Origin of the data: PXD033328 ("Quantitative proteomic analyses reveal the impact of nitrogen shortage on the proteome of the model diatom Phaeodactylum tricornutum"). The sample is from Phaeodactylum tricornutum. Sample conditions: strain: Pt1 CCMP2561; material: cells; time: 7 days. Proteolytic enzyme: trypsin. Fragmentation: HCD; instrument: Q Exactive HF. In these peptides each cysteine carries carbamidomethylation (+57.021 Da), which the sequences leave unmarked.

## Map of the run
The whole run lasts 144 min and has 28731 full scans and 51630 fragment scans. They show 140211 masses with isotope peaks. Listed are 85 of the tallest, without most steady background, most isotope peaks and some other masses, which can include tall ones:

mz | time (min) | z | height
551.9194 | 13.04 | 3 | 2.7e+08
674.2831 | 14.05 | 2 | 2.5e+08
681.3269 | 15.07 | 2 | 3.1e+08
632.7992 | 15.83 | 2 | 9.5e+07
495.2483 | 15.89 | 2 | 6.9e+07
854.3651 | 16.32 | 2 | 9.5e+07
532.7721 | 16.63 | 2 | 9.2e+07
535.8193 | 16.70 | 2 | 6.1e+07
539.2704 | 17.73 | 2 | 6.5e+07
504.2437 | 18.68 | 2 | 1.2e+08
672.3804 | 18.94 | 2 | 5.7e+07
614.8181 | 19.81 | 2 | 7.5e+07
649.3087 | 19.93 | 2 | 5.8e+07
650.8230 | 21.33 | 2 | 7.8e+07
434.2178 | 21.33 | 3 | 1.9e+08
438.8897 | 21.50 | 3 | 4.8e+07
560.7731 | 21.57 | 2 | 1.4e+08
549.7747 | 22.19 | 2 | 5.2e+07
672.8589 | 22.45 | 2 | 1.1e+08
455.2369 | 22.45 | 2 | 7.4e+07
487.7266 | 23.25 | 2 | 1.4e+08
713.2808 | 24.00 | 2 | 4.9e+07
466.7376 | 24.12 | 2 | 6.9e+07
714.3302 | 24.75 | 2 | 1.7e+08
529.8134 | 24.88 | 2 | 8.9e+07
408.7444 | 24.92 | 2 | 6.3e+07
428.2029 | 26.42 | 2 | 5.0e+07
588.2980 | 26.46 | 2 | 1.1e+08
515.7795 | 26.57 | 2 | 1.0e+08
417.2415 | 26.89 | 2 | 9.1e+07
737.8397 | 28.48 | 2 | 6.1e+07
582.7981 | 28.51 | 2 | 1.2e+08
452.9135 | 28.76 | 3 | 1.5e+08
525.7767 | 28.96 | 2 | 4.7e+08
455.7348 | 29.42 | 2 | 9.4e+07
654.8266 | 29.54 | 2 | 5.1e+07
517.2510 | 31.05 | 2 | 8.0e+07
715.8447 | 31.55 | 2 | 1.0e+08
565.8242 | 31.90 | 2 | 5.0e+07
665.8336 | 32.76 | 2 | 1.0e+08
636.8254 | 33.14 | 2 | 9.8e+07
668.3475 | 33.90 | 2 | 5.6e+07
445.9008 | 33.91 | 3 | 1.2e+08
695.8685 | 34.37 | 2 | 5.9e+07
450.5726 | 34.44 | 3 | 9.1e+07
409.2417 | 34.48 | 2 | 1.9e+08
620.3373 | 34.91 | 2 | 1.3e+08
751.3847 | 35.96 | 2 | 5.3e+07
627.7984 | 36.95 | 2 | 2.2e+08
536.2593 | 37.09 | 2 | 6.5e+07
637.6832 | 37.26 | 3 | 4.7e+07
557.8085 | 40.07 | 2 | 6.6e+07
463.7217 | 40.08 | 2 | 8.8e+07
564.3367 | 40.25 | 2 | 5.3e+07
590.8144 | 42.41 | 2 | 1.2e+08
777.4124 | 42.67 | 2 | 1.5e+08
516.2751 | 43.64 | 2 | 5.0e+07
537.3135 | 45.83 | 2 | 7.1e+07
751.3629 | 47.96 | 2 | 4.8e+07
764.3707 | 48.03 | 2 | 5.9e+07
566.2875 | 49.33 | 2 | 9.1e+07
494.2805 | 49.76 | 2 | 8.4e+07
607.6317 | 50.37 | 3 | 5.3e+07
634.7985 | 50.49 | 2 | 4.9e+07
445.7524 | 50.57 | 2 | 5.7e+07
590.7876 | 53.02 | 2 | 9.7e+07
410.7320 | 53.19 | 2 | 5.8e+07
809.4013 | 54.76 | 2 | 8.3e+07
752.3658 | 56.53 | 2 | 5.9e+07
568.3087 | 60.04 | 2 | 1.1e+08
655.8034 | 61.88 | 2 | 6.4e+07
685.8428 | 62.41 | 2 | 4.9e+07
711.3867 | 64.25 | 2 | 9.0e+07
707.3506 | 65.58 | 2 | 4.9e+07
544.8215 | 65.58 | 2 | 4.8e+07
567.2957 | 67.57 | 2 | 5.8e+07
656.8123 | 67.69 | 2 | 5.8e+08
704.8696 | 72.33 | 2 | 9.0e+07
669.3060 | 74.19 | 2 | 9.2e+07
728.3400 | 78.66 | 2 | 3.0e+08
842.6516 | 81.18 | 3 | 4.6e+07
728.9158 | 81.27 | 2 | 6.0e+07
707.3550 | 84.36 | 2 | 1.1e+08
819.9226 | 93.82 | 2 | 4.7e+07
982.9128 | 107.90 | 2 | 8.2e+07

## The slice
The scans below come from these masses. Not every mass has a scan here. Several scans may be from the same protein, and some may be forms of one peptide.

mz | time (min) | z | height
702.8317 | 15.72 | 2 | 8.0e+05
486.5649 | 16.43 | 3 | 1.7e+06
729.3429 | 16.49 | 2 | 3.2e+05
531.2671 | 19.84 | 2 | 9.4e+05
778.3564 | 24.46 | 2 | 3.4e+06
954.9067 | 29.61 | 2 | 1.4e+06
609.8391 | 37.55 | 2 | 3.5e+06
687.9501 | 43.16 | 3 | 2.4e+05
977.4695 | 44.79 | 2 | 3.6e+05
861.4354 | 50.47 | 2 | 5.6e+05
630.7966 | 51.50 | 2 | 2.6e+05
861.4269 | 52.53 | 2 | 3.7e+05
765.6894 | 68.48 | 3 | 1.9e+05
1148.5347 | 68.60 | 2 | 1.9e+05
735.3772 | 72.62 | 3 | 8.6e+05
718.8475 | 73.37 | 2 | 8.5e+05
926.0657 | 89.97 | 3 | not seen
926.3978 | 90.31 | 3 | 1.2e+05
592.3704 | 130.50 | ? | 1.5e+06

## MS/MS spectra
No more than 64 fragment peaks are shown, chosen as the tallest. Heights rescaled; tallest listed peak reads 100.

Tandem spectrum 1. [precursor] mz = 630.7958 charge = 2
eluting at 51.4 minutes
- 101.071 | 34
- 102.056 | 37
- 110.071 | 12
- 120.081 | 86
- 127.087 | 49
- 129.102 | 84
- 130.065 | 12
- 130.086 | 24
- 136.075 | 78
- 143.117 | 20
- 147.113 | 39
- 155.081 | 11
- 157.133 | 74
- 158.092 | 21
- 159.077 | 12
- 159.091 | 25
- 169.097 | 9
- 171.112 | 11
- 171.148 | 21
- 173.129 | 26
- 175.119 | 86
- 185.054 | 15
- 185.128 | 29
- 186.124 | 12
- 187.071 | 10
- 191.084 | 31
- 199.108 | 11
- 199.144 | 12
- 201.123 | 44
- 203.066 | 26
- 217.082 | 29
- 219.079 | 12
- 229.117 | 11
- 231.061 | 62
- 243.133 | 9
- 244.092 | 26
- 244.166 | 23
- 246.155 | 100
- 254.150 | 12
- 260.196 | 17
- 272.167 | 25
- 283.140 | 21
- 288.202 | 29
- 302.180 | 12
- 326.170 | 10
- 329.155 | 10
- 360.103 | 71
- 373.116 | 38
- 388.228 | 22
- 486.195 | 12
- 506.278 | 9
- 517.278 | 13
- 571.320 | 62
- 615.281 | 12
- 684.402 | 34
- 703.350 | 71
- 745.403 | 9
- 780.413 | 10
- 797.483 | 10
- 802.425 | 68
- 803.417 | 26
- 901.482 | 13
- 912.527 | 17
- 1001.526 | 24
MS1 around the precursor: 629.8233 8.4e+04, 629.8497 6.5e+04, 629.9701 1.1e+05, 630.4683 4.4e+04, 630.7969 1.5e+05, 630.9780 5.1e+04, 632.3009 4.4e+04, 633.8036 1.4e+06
Assignment: DDEVVWENVR, probability 99%
Source protein: Uncharacterized protein (PTTT1_LOCUS48318, A0A8J9SGV6)
Peak identities:
102.056  imm. E
158.092  y1-NH3+
159.091  imm. W
175.119  y1+
203.066  a2+
231.061  b2+
360.103  b3+
388.228  y3+
517.278  y4+
703.350  y5+
802.425  y6+
901.482  y7+

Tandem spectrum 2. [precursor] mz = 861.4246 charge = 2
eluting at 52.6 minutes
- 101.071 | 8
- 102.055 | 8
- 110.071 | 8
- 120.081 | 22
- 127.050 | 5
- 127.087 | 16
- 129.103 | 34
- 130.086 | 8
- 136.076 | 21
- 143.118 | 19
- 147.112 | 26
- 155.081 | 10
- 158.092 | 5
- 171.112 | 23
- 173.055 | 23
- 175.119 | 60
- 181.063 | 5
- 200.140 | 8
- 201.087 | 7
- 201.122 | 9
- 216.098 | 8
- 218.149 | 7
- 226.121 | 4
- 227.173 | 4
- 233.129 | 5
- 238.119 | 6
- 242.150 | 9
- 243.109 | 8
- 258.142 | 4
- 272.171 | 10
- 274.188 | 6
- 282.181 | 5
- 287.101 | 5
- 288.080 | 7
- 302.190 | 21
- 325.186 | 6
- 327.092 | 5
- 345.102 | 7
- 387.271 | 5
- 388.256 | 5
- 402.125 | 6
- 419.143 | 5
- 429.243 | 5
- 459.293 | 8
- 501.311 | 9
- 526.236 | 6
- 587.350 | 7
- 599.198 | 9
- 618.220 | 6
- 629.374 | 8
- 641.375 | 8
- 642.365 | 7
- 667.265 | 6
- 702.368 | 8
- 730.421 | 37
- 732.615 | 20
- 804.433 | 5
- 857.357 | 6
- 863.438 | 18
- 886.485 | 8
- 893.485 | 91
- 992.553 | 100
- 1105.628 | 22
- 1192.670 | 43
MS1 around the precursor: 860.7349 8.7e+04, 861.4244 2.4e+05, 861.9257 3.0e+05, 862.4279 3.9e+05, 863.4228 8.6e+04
Assignment: DGN[+0.9840]GGQSIVYTQNLVR, probability 98%
Source protein: Uncharacterized protein (PHATRDRAFT_bd1649, B7S406)
Peak identities:
101.071  imm. Q
136.076  imm. Y
158.092  y1-NH3+
173.055  b2+
175.119  y1+
201.122  int SI
216.098  int QS
243.109  int QN
274.188  y2+
287.101  int GN[+0.9840]GG
288.080  b3+
327.092  b4-H2O+
345.102  b4+
387.271  y3+
402.125  b5+
501.311  y4+
629.374  y5+
730.421  y6+
893.485  y7+
992.553  y8+
1105.628  y9+
1192.670  y10+

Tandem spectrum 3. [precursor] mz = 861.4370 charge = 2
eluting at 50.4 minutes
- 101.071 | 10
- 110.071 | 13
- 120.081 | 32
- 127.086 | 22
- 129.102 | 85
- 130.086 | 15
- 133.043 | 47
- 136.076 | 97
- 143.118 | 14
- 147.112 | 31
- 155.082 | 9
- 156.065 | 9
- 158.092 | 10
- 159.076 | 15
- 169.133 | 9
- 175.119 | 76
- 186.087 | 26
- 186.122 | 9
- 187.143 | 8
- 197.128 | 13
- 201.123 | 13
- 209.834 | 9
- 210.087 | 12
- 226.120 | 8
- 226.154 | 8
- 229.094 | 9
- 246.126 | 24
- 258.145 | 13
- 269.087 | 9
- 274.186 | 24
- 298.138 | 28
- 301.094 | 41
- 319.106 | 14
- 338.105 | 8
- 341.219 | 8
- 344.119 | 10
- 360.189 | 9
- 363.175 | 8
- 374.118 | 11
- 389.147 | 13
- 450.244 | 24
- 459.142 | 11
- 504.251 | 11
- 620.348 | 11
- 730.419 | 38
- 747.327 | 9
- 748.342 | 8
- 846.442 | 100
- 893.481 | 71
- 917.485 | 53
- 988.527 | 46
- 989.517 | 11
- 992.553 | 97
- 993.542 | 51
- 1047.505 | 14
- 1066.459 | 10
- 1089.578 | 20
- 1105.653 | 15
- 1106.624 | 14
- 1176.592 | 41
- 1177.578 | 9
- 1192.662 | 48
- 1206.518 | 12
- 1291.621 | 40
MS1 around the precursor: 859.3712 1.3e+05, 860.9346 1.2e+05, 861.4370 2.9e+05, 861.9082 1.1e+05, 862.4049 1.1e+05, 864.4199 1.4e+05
Assignment: DGNGGQSIVYTQNLVR picked at isotope +1, probability 99%
Source protein: Uncharacterized protein (PHATRDRAFT_bd1649, B7S406)
Peak identities:
101.071  imm. Q
136.076  imm. Y
158.092  y1-NH3+
175.119  y1+
229.094  int GNG
269.087  b3-H2O+
274.186  y2+
344.119  b4+
730.419  y6+
893.481  y7+
992.553  y8+
1192.662  y10+

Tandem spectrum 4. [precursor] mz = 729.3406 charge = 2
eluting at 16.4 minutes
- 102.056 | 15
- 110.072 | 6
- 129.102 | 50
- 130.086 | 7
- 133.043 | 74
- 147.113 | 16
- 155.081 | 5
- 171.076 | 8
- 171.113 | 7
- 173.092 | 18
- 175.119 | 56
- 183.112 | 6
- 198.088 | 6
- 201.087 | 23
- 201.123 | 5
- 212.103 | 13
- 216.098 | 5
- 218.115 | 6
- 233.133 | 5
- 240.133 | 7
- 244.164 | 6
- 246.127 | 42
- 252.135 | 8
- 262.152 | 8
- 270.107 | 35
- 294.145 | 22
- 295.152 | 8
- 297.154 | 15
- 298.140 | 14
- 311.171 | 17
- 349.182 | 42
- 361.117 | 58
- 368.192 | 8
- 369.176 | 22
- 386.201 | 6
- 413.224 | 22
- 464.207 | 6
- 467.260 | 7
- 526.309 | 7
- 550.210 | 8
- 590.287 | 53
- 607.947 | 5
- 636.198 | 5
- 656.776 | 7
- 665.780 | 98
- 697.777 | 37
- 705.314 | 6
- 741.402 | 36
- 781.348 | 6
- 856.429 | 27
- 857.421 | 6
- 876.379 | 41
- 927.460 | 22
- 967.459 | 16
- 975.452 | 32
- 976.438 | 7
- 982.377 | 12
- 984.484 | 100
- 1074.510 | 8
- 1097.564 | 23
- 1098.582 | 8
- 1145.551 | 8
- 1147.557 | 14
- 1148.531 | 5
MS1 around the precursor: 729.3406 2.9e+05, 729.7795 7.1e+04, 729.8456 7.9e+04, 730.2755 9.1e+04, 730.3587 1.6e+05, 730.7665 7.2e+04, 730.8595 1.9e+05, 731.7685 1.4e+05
Assignment: AECIGADNTITHR, probability 99%
Source protein: 4-hydroxy-3-methylbut-2-enyl diphosphate reductase (IDS, B6DX97)
Peak identities:
102.056  imm. E
110.072  imm. H
133.043  imm. C(cam)
173.092  a2+
175.119  y1+
201.087  b2+
295.152  y2-NH3+
361.117  b3+
413.224  y3+
526.309  y4+
741.402  y6+
856.429  y7+
927.460  y8+
967.459  y9-NH3+
984.484  y9+
1097.564  y10+

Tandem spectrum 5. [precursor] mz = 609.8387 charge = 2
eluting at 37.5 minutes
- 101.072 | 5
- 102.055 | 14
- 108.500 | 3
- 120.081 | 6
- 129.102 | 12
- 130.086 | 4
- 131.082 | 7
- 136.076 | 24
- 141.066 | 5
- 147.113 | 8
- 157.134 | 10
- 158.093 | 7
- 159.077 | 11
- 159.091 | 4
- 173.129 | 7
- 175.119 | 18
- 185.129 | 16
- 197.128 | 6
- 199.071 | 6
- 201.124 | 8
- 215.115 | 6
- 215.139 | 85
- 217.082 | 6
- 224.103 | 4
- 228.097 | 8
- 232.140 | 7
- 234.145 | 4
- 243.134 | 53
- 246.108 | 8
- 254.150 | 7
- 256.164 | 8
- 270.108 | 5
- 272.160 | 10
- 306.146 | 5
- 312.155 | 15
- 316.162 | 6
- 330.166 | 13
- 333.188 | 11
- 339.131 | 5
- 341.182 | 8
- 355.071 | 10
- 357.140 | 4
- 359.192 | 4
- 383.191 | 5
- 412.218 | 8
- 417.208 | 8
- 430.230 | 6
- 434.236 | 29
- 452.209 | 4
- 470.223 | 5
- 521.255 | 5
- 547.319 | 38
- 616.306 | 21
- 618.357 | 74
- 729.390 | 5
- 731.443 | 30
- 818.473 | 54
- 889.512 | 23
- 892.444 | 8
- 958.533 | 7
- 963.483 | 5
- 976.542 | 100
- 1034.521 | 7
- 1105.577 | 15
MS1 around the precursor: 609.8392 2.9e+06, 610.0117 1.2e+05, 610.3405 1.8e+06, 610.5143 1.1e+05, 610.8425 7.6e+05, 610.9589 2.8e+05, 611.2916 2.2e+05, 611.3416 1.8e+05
Assignment: LESASLAITTGR, probability 99%
Source protein: Uncharacterized protein (PHATRDRAFT_bd1649, B7S406)
Peak identities:
102.055  imm. E
131.082  int SA-CO
141.066  int SA-H2O
157.134  int LA-CO
158.093  y1-NH3+
159.077  int SA
173.129  int SL-CO
175.119  y1+
185.129  int LA
199.071  int ES-H2O
201.124  int SL
215.115  y2-NH3+
215.139  a2+
217.082  int ES
228.097  int SAS-H2O
232.140  y2+
243.134  b2+
246.108  int SAS
254.150  int ASL-H2O
272.160  int ASL
312.155  b3-H2O+
316.162  y3-NH3+
330.166  b3+
333.188  y3+
359.192  int SASL
383.191  b4-H2O+
417.208  y4-NH3+
434.236  y4+
470.223  b5-H2O+
547.319  y5+
618.357  y6+
731.443  y7+
818.473  y8+
889.512  y9+
958.533  y10-H2O+
976.542  y10+
1105.577  y11+

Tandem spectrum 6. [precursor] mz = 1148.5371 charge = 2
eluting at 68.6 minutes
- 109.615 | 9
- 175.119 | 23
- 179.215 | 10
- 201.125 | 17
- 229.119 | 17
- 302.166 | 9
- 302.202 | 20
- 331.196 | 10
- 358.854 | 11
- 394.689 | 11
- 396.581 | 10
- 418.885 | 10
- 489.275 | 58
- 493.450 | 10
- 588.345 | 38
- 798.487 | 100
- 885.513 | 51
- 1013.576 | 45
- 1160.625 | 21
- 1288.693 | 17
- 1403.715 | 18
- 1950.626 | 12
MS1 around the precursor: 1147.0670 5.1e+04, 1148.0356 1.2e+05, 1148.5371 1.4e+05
Assignment: EGVESNM[+15.9949]EDQFQSPIVNSLR picked at isotope +1, probability 90%
Source protein: 4-hydroxy-3-methylbut-2-enyl diphosphate reductase (IDS, B6DX97)
Peak identities:
175.119  y1+
201.125  int SL
229.119  int VE
489.275  y4+
588.345  y5+
798.487  y7+
885.513  y8+
1013.576  y9+
1160.625  y10+
1288.693  y11+
1403.715  y12+

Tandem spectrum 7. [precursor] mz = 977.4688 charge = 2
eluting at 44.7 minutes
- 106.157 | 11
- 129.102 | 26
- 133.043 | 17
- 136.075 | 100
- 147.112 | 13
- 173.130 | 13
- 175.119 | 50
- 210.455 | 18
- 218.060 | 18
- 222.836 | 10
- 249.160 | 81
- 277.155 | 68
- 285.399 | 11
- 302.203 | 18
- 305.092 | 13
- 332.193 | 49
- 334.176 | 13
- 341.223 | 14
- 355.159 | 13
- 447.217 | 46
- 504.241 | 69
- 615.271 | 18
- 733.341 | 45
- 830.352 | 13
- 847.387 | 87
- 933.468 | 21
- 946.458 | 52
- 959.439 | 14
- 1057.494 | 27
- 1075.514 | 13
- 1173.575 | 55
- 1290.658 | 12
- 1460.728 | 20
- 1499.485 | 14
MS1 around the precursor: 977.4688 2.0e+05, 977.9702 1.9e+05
Assignment: YLGCSSLVQVNTQGN[+0.9840]GQK, probability 98%
Source protein: Uncharacterized protein (PHATRDRAFT_bd1649, B7S406)
Peak identities:
129.102  y1-H2O+
133.043  imm. C(cam)
136.075  imm. Y
147.112  y1+
218.060  int GC
249.160  a2+
277.155  b2+
305.092  int GCS
332.193  y3+
334.176  b3+
447.217  y4+
504.241  y5+
615.271  y6-NH3+
733.341  y7+
830.352  y8-NH3+
847.387  y8+
946.458  y9+
1057.494  y10-NH3+
1173.575  y11+
1460.728  y14+

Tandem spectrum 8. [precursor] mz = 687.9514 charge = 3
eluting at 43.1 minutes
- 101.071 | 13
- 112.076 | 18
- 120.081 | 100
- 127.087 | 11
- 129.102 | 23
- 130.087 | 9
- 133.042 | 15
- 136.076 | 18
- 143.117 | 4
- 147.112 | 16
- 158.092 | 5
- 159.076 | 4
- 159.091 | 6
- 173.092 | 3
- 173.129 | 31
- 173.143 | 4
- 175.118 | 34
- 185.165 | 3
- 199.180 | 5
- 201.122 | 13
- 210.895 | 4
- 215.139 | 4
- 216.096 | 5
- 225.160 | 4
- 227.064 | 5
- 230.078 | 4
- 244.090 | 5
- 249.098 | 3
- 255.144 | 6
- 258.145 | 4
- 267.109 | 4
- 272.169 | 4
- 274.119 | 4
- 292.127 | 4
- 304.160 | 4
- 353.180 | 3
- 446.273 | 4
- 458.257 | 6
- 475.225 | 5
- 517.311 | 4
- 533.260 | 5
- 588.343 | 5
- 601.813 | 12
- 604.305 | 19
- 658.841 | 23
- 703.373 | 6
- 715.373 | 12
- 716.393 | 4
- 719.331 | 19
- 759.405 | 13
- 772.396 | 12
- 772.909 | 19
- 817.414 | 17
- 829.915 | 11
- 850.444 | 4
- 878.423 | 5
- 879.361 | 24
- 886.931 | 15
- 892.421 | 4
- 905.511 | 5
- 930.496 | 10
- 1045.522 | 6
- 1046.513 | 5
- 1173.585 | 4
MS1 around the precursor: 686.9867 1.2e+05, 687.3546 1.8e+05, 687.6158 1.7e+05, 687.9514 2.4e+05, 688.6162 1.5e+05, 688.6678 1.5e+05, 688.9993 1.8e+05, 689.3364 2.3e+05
Assignment: EHYM[+15.9949]EFDTICDATQER picked at isotope +1, probability 90%
Source protein: 4-hydroxy-3-methylbut-2-enyl diphosphate reductase (IDS, B6DX97)
Peak identities:
101.071  imm. Q
120.081  imm. F
133.042  imm. C(cam)
136.076  imm. Y
158.092  y1-NH3+
175.118  y1+
249.098  b2-H2O+
267.109  b2+
304.160  y2+
604.305  y5+
719.331  y6+
879.361  y7+

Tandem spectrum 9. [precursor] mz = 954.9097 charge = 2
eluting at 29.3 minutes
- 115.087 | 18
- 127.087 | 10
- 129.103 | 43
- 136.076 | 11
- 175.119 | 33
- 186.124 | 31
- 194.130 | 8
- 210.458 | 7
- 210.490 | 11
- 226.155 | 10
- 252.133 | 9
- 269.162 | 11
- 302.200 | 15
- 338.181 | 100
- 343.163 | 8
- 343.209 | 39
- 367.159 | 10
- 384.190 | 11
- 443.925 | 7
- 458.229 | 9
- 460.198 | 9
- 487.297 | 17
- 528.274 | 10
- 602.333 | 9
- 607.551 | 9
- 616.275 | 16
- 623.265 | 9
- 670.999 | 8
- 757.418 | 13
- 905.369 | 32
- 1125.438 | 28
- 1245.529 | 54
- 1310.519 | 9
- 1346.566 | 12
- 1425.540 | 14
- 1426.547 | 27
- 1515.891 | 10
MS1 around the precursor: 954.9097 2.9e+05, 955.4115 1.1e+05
Assignment: NVEGYTPGGSDDDDAQLR, probability 90%
Source protein: J domain-containing protein (PTTT1_LOCUS14524, A0A8J9X2I2)
Peak identities:
136.076  imm. Y
175.119  y1+
186.124  a2+
343.163  b3+
487.297  y4+
602.333  y5+
623.265  y12++
1245.529  y12+
1346.566  y13+

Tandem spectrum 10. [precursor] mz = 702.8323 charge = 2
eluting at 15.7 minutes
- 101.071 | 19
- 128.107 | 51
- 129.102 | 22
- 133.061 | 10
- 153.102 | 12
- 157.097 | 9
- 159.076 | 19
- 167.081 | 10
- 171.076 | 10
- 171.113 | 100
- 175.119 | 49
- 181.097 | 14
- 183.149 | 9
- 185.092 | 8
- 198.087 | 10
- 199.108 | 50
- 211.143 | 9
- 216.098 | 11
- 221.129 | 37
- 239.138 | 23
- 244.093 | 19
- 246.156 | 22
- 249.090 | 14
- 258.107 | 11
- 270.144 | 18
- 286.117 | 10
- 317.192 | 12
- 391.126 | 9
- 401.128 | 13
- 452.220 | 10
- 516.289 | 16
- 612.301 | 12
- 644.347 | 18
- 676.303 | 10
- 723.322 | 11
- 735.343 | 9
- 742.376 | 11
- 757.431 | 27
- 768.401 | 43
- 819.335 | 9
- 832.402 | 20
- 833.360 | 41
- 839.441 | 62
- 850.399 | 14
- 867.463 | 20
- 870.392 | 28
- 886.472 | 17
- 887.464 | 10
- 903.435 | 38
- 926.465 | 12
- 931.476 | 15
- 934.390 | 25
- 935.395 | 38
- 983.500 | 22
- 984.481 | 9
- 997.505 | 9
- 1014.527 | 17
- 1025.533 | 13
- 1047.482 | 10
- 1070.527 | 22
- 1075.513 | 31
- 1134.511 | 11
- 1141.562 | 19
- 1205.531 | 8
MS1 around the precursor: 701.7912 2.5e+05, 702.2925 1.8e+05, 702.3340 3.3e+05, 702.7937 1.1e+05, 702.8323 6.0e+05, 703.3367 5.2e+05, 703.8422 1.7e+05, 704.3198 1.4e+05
Assignment: DQM[+15.9949]QELQAQAAR, probability 99%
Source protein: Uncharacterized protein (PTTT1_LOCUS49632, A0A8J9TF51)
Peak identities:
101.071  imm. Q
175.119  y1+
216.098  a2+
244.093  b2+
246.156  y2+
317.192  y3+
391.126  b3+
516.289  y5+
644.347  y6+
757.431  y7+
886.472  y8+
997.505  y9-NH3+
1014.527  y9+

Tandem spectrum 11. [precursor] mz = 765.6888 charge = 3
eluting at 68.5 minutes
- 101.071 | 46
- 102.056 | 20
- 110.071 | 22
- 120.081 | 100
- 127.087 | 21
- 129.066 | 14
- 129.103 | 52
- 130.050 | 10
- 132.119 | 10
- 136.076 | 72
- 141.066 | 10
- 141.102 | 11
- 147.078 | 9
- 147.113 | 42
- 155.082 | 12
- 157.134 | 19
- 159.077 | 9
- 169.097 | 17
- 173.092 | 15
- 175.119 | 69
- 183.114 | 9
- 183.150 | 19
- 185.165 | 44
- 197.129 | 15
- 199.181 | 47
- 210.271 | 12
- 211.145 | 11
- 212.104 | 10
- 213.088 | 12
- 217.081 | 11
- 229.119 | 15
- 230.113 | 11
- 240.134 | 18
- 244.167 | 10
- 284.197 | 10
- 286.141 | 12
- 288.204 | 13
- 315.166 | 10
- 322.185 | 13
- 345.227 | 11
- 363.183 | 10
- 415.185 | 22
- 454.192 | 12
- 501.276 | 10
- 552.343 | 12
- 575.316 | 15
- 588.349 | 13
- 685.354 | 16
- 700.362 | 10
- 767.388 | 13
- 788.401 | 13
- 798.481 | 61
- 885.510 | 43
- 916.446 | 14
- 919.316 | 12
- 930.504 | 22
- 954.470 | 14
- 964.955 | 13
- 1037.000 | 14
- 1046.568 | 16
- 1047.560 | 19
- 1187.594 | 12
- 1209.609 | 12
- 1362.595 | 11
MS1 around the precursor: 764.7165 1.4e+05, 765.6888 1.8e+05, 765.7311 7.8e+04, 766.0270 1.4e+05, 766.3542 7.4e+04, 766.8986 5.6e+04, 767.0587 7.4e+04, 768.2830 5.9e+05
Assignment: EGVESNM[+15.9949]EDQFQSPIVNSLR, probability 90%
Source protein: 4-hydroxy-3-methylbut-2-enyl diphosphate reductase (IDS, B6DX97)
Peak identities:
101.071  imm. Q
102.056  a1+
120.081  imm. F
159.077  a2+
175.119  y1+
286.141  b3+
288.204  y2+
315.166  int NSL
415.185  b4+
588.349  y5+
798.481  y7+
885.510  y8+

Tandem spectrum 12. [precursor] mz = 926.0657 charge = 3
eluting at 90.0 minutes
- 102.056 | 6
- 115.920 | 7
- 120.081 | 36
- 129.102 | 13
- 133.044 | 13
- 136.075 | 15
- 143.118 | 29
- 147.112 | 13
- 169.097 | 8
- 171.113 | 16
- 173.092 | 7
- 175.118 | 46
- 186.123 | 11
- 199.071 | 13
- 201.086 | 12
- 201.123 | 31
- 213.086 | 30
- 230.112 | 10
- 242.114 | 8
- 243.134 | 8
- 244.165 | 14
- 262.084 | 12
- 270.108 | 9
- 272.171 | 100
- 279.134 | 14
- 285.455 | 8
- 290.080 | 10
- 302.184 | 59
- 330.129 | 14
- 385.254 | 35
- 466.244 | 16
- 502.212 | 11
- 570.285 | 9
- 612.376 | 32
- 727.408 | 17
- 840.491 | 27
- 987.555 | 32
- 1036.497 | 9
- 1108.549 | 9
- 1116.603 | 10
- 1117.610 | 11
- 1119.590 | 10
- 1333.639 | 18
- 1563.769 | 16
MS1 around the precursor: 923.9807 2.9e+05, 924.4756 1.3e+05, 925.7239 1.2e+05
Assignment: CESAM[+15.9949]SGSQSPDTSGCEFIDNILPR picked at isotope +2, probability 90%
Source protein: Uncharacterized protein (PHATRDRAFT_bd1649, B7S406)
Peak identities:
102.056  imm. E
120.081  imm. F
133.044  a1+
175.118  y1+
213.086  int PD
262.084  a2+
272.171  y2+
290.080  b2+
385.254  y3+
612.376  y5+
727.408  y6+
840.491  y7+
987.555  y8+
1116.603  y9+
1117.610  y9+ iso1

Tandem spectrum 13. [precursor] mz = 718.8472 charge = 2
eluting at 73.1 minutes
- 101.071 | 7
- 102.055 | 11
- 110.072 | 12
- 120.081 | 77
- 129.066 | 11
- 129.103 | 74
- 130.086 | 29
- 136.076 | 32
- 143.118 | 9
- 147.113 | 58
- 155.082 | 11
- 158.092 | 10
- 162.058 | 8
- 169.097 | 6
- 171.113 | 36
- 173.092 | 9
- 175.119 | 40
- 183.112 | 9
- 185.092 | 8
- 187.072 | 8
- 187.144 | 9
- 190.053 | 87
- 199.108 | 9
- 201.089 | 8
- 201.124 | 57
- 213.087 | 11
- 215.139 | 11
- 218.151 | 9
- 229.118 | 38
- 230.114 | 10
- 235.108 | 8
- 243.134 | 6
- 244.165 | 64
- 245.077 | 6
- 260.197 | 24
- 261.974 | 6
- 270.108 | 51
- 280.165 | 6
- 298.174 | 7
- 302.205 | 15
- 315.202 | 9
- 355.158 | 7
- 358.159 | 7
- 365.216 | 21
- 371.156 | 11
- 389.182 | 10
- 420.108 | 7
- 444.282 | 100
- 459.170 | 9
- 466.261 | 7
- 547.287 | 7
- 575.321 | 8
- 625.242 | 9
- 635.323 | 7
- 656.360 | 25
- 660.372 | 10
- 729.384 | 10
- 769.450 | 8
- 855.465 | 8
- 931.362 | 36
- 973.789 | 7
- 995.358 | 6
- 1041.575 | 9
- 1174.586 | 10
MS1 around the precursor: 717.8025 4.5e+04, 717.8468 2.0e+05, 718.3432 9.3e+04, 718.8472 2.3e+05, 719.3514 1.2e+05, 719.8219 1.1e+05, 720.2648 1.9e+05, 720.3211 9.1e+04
Assignment: TPGDFGWTLM[+15.9949]APK, probability 99%
Source protein: Protein fucoxanthin chlorophyll a/c protein (Lhcr14, B7G503)
Peak identities:
120.081  imm. F
129.103  y1-H2O+
130.086  y1-NH3+
147.113  y1+
171.113  a2+
199.108  b2+
244.165  y2+
270.108  int PGD
298.174  y3-NH3+
315.202  y3+
371.156  b4+
575.321  y5+
1174.586  y11-CH4SO+

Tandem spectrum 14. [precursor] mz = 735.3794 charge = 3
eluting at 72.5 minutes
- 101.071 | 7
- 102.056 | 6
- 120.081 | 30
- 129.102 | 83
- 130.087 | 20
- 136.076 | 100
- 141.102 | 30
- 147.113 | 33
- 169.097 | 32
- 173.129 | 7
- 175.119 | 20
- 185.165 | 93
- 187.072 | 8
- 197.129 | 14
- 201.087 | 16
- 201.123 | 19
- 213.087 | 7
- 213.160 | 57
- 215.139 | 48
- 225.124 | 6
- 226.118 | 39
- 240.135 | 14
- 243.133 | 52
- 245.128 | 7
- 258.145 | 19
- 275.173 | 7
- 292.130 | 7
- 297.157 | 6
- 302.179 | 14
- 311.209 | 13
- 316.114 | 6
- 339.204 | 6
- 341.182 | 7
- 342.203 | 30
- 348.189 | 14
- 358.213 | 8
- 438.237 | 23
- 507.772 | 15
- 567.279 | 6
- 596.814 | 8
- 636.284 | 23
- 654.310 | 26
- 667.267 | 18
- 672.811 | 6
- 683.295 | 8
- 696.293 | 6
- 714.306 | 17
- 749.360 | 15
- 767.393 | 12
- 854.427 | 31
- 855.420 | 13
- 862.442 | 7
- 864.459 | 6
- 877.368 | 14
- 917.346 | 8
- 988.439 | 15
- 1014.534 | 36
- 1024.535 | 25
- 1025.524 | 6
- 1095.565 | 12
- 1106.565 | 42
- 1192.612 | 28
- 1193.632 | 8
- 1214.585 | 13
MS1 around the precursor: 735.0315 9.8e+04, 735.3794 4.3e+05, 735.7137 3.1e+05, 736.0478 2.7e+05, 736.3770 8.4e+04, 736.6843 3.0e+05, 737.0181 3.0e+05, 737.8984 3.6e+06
Assignment: VLELAEEGEKPFLLCQSNK, probability 90%
Source protein: F-actin-capping protein subunit beta (PTTT1_LOCUS2610, A0A8J9SUW4)
Peak identities:
101.071  imm. Q
102.056  imm. E
120.081  imm. F
129.102  y1-H2O+
130.087  y1-NH3+
147.113  y1+
185.165  a2+
213.160  b2+
316.114  int EEG
342.203  b3+
348.189  y3+
358.213  int PFL
749.360  y6+
862.442  y7+
1106.565  y9+

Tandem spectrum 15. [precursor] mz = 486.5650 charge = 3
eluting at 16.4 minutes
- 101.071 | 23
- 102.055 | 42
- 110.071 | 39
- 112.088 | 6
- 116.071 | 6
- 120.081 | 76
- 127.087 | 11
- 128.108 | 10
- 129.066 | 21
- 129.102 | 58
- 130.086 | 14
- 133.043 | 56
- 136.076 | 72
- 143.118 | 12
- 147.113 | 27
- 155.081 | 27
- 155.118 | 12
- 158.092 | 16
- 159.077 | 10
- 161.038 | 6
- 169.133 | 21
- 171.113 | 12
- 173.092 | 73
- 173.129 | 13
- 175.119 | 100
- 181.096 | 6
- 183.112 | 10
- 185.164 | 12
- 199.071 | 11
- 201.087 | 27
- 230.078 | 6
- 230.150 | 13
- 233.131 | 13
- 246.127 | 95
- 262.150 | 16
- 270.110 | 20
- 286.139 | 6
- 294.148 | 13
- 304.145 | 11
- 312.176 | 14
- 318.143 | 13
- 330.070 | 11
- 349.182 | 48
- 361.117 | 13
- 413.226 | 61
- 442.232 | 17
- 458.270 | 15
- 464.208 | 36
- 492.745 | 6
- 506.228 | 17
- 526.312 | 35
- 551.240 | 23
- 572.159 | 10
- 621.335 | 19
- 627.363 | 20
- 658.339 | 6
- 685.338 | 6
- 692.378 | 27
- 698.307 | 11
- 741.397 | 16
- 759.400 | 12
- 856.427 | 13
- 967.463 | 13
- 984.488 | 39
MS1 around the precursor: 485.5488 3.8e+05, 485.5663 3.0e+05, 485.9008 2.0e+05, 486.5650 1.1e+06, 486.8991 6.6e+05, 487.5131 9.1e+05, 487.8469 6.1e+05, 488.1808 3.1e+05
The same neutral mass as scan 4, at another charge and at about the same time. Recurring here: scan 4's b2+, b3+, y1+, y3+, y4+, y6+, y7+ and y9+.
Assignment: AECIGADNTITHR, probability 99%
Source protein: 4-hydroxy-3-methylbut-2-enyl diphosphate reductase (IDS, B6DX97)
Peak identities:
102.055  imm. E
110.071  imm. H
112.088  imm. R-NH3
133.043  imm. C(cam)
158.092  y1-NH3+
173.092  a2+
175.119  y1+
201.087  b2+
312.176  y2+
361.117  b3+
413.226  y3+
492.745  y9++
526.312  y4+
627.363  y5+
741.397  y6+
856.427  y7+
967.463  y9-NH3+
984.488  y9+

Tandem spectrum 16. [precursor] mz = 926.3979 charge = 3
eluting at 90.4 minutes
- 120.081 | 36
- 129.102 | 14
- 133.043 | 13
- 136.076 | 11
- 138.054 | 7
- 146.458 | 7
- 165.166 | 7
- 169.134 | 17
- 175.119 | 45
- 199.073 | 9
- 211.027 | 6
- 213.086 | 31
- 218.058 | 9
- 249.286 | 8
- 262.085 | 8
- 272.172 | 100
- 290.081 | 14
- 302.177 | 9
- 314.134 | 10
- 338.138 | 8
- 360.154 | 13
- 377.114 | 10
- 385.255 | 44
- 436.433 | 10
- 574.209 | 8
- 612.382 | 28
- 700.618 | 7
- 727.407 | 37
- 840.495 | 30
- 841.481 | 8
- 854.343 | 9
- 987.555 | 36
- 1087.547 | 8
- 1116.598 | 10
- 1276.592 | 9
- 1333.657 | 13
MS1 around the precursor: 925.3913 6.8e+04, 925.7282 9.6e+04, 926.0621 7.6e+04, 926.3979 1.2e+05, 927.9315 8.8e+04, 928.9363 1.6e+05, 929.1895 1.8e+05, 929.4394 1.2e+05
Assignment: CESAM[+15.9949]SGSQSPDTSGCEFIDNILPR picked at isotope +3, probability 90%
Source protein: Uncharacterized protein (PHATRDRAFT_bd1649, B7S406)
Peak identities:
120.081  imm. F
133.043  a1+
175.119  y1+
213.086  int PD
218.058  int GC
262.085  a2+
272.172  y2+
290.081  b2+
314.134  int PDT
360.154  int SGSQ
377.114  b3+
385.255  y3+
612.382  y5+
727.407  y6+
840.495  y7+
987.555  y8+
1116.598  y9+
1333.657  y11+

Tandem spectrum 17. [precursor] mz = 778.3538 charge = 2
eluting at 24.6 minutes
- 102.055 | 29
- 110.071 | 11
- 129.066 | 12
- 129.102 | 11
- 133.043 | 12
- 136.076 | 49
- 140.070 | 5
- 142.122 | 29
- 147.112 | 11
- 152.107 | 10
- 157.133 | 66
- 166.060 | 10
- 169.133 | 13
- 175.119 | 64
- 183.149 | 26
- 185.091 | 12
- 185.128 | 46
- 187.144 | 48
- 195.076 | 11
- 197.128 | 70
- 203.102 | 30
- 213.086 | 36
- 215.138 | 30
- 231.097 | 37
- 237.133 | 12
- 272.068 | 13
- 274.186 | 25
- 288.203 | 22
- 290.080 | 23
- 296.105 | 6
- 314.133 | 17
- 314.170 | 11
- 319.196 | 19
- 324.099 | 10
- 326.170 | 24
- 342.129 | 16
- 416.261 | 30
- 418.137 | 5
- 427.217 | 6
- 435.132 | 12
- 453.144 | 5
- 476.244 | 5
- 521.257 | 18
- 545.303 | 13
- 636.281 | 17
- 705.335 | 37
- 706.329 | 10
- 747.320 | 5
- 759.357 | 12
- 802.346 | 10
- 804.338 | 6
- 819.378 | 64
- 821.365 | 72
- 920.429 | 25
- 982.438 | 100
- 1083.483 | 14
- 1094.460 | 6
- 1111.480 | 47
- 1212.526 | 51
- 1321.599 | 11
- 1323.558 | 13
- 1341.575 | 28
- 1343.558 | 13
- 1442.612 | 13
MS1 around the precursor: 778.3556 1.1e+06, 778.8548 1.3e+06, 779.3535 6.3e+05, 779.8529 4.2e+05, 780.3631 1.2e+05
Assignment: LTETEYNCEQIR, probability 99%
Source protein: Uncharacterized protein (PHATRDRAFT_bd1649, B7S406)
Peak identities:
102.055  imm. E
133.043  imm. C(cam)
136.076  imm. Y
175.119  y1+
187.144  a2+
197.128  b2-H2O+
203.102  int TE-CO
213.086  int TE-H2O
215.138  b2+
231.097  int TE
272.068  int CE-H2O
288.203  y2+
290.080  int CE
326.170  b3-H2O+
416.261  y3+
418.137  int CEQ
427.217  b4-H2O+
545.303  y4+
705.335  y5+
802.346  y6-NH3+
819.378  y6+
982.438  y7+
1094.460  y8-NH3+
1111.480  y8+
1212.526  y9+
1323.558  y10-H2O+
1341.575  y10+
1442.612  y11+

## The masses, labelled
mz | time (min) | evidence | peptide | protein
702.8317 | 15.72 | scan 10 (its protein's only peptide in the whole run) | DQM[+15.9949]QELQAQAAR | Uncharacterized protein (A0A8J9TF51) (rests on one peptide)
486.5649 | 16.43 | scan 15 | AECIGADNTITHR | IDS
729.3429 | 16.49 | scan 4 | AECIGADNTITHR | IDS
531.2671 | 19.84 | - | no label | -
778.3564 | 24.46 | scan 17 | LTETEYNCEQIR | Uncharacterized protein (B7S406)
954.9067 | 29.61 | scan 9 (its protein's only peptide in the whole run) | NVEGYTPGGSDDDDAQLR | J domain-containing protein (A0A8J9X2I2) (rests on one peptide)
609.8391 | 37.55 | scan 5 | LESASLAITTGR | Uncharacterized protein (B7S406)
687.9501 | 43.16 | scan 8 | EHYM[+15.9949]EFDTICDATQER picked at isotope +1 | IDS
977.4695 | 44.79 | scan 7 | YLGCSSLVQVNTQGN[+0.9840]GQK | Uncharacterized protein (B7S406)
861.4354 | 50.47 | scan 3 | DGNGGQSIVYTQNLVR picked at isotope +1 | Uncharacterized protein (B7S406)
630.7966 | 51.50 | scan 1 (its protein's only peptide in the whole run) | DDEVVWENVR | Uncharacterized protein (A0A8J9SGV6) (rests on one peptide)
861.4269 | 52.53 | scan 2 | DGN[+0.9840]GGQSIVYTQNLVR | Uncharacterized protein (B7S406)
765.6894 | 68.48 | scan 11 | EGVESNM[+15.9949]EDQFQSPIVNSLR | IDS
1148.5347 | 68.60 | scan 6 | EGVESNM[+15.9949]EDQFQSPIVNSLR picked at isotope +1 | IDS
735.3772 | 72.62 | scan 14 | VLELAEEGEKPFLLCQSNK | F-actin-capping protein subunit beta (A0A8J9SUW4)
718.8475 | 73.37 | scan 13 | TPGDFGWTLM[+15.9949]APK | Lhcr14
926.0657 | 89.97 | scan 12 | CESAM[+15.9949]SGSQSPDTSGCEFIDNILPR picked at isotope +2 | Uncharacterized protein (B7S406)
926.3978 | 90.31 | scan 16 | CESAM[+15.9949]SGSQSPDTSGCEFIDNILPR picked at isotope +3 | Uncharacterized protein (B7S406)
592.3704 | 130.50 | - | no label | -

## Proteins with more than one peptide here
- Scans 2, 3, 5, 7, 12, 16 and 17: 5 peptides of Uncharacterized protein (PHATRDRAFT_bd1649, B7S406). These scans cover residues 66-83, 90-105, 139-150 and 301-337 of its 382 residues.
- Scans 4, 6, 8, 11 and 15: 3 peptides of 4-hydroxy-3-methylbut-2-enyl diphosphate reductase (IDS, B6DX97). These scans cover residues 73-92, 328-343 and 393-405 of its 458 residues.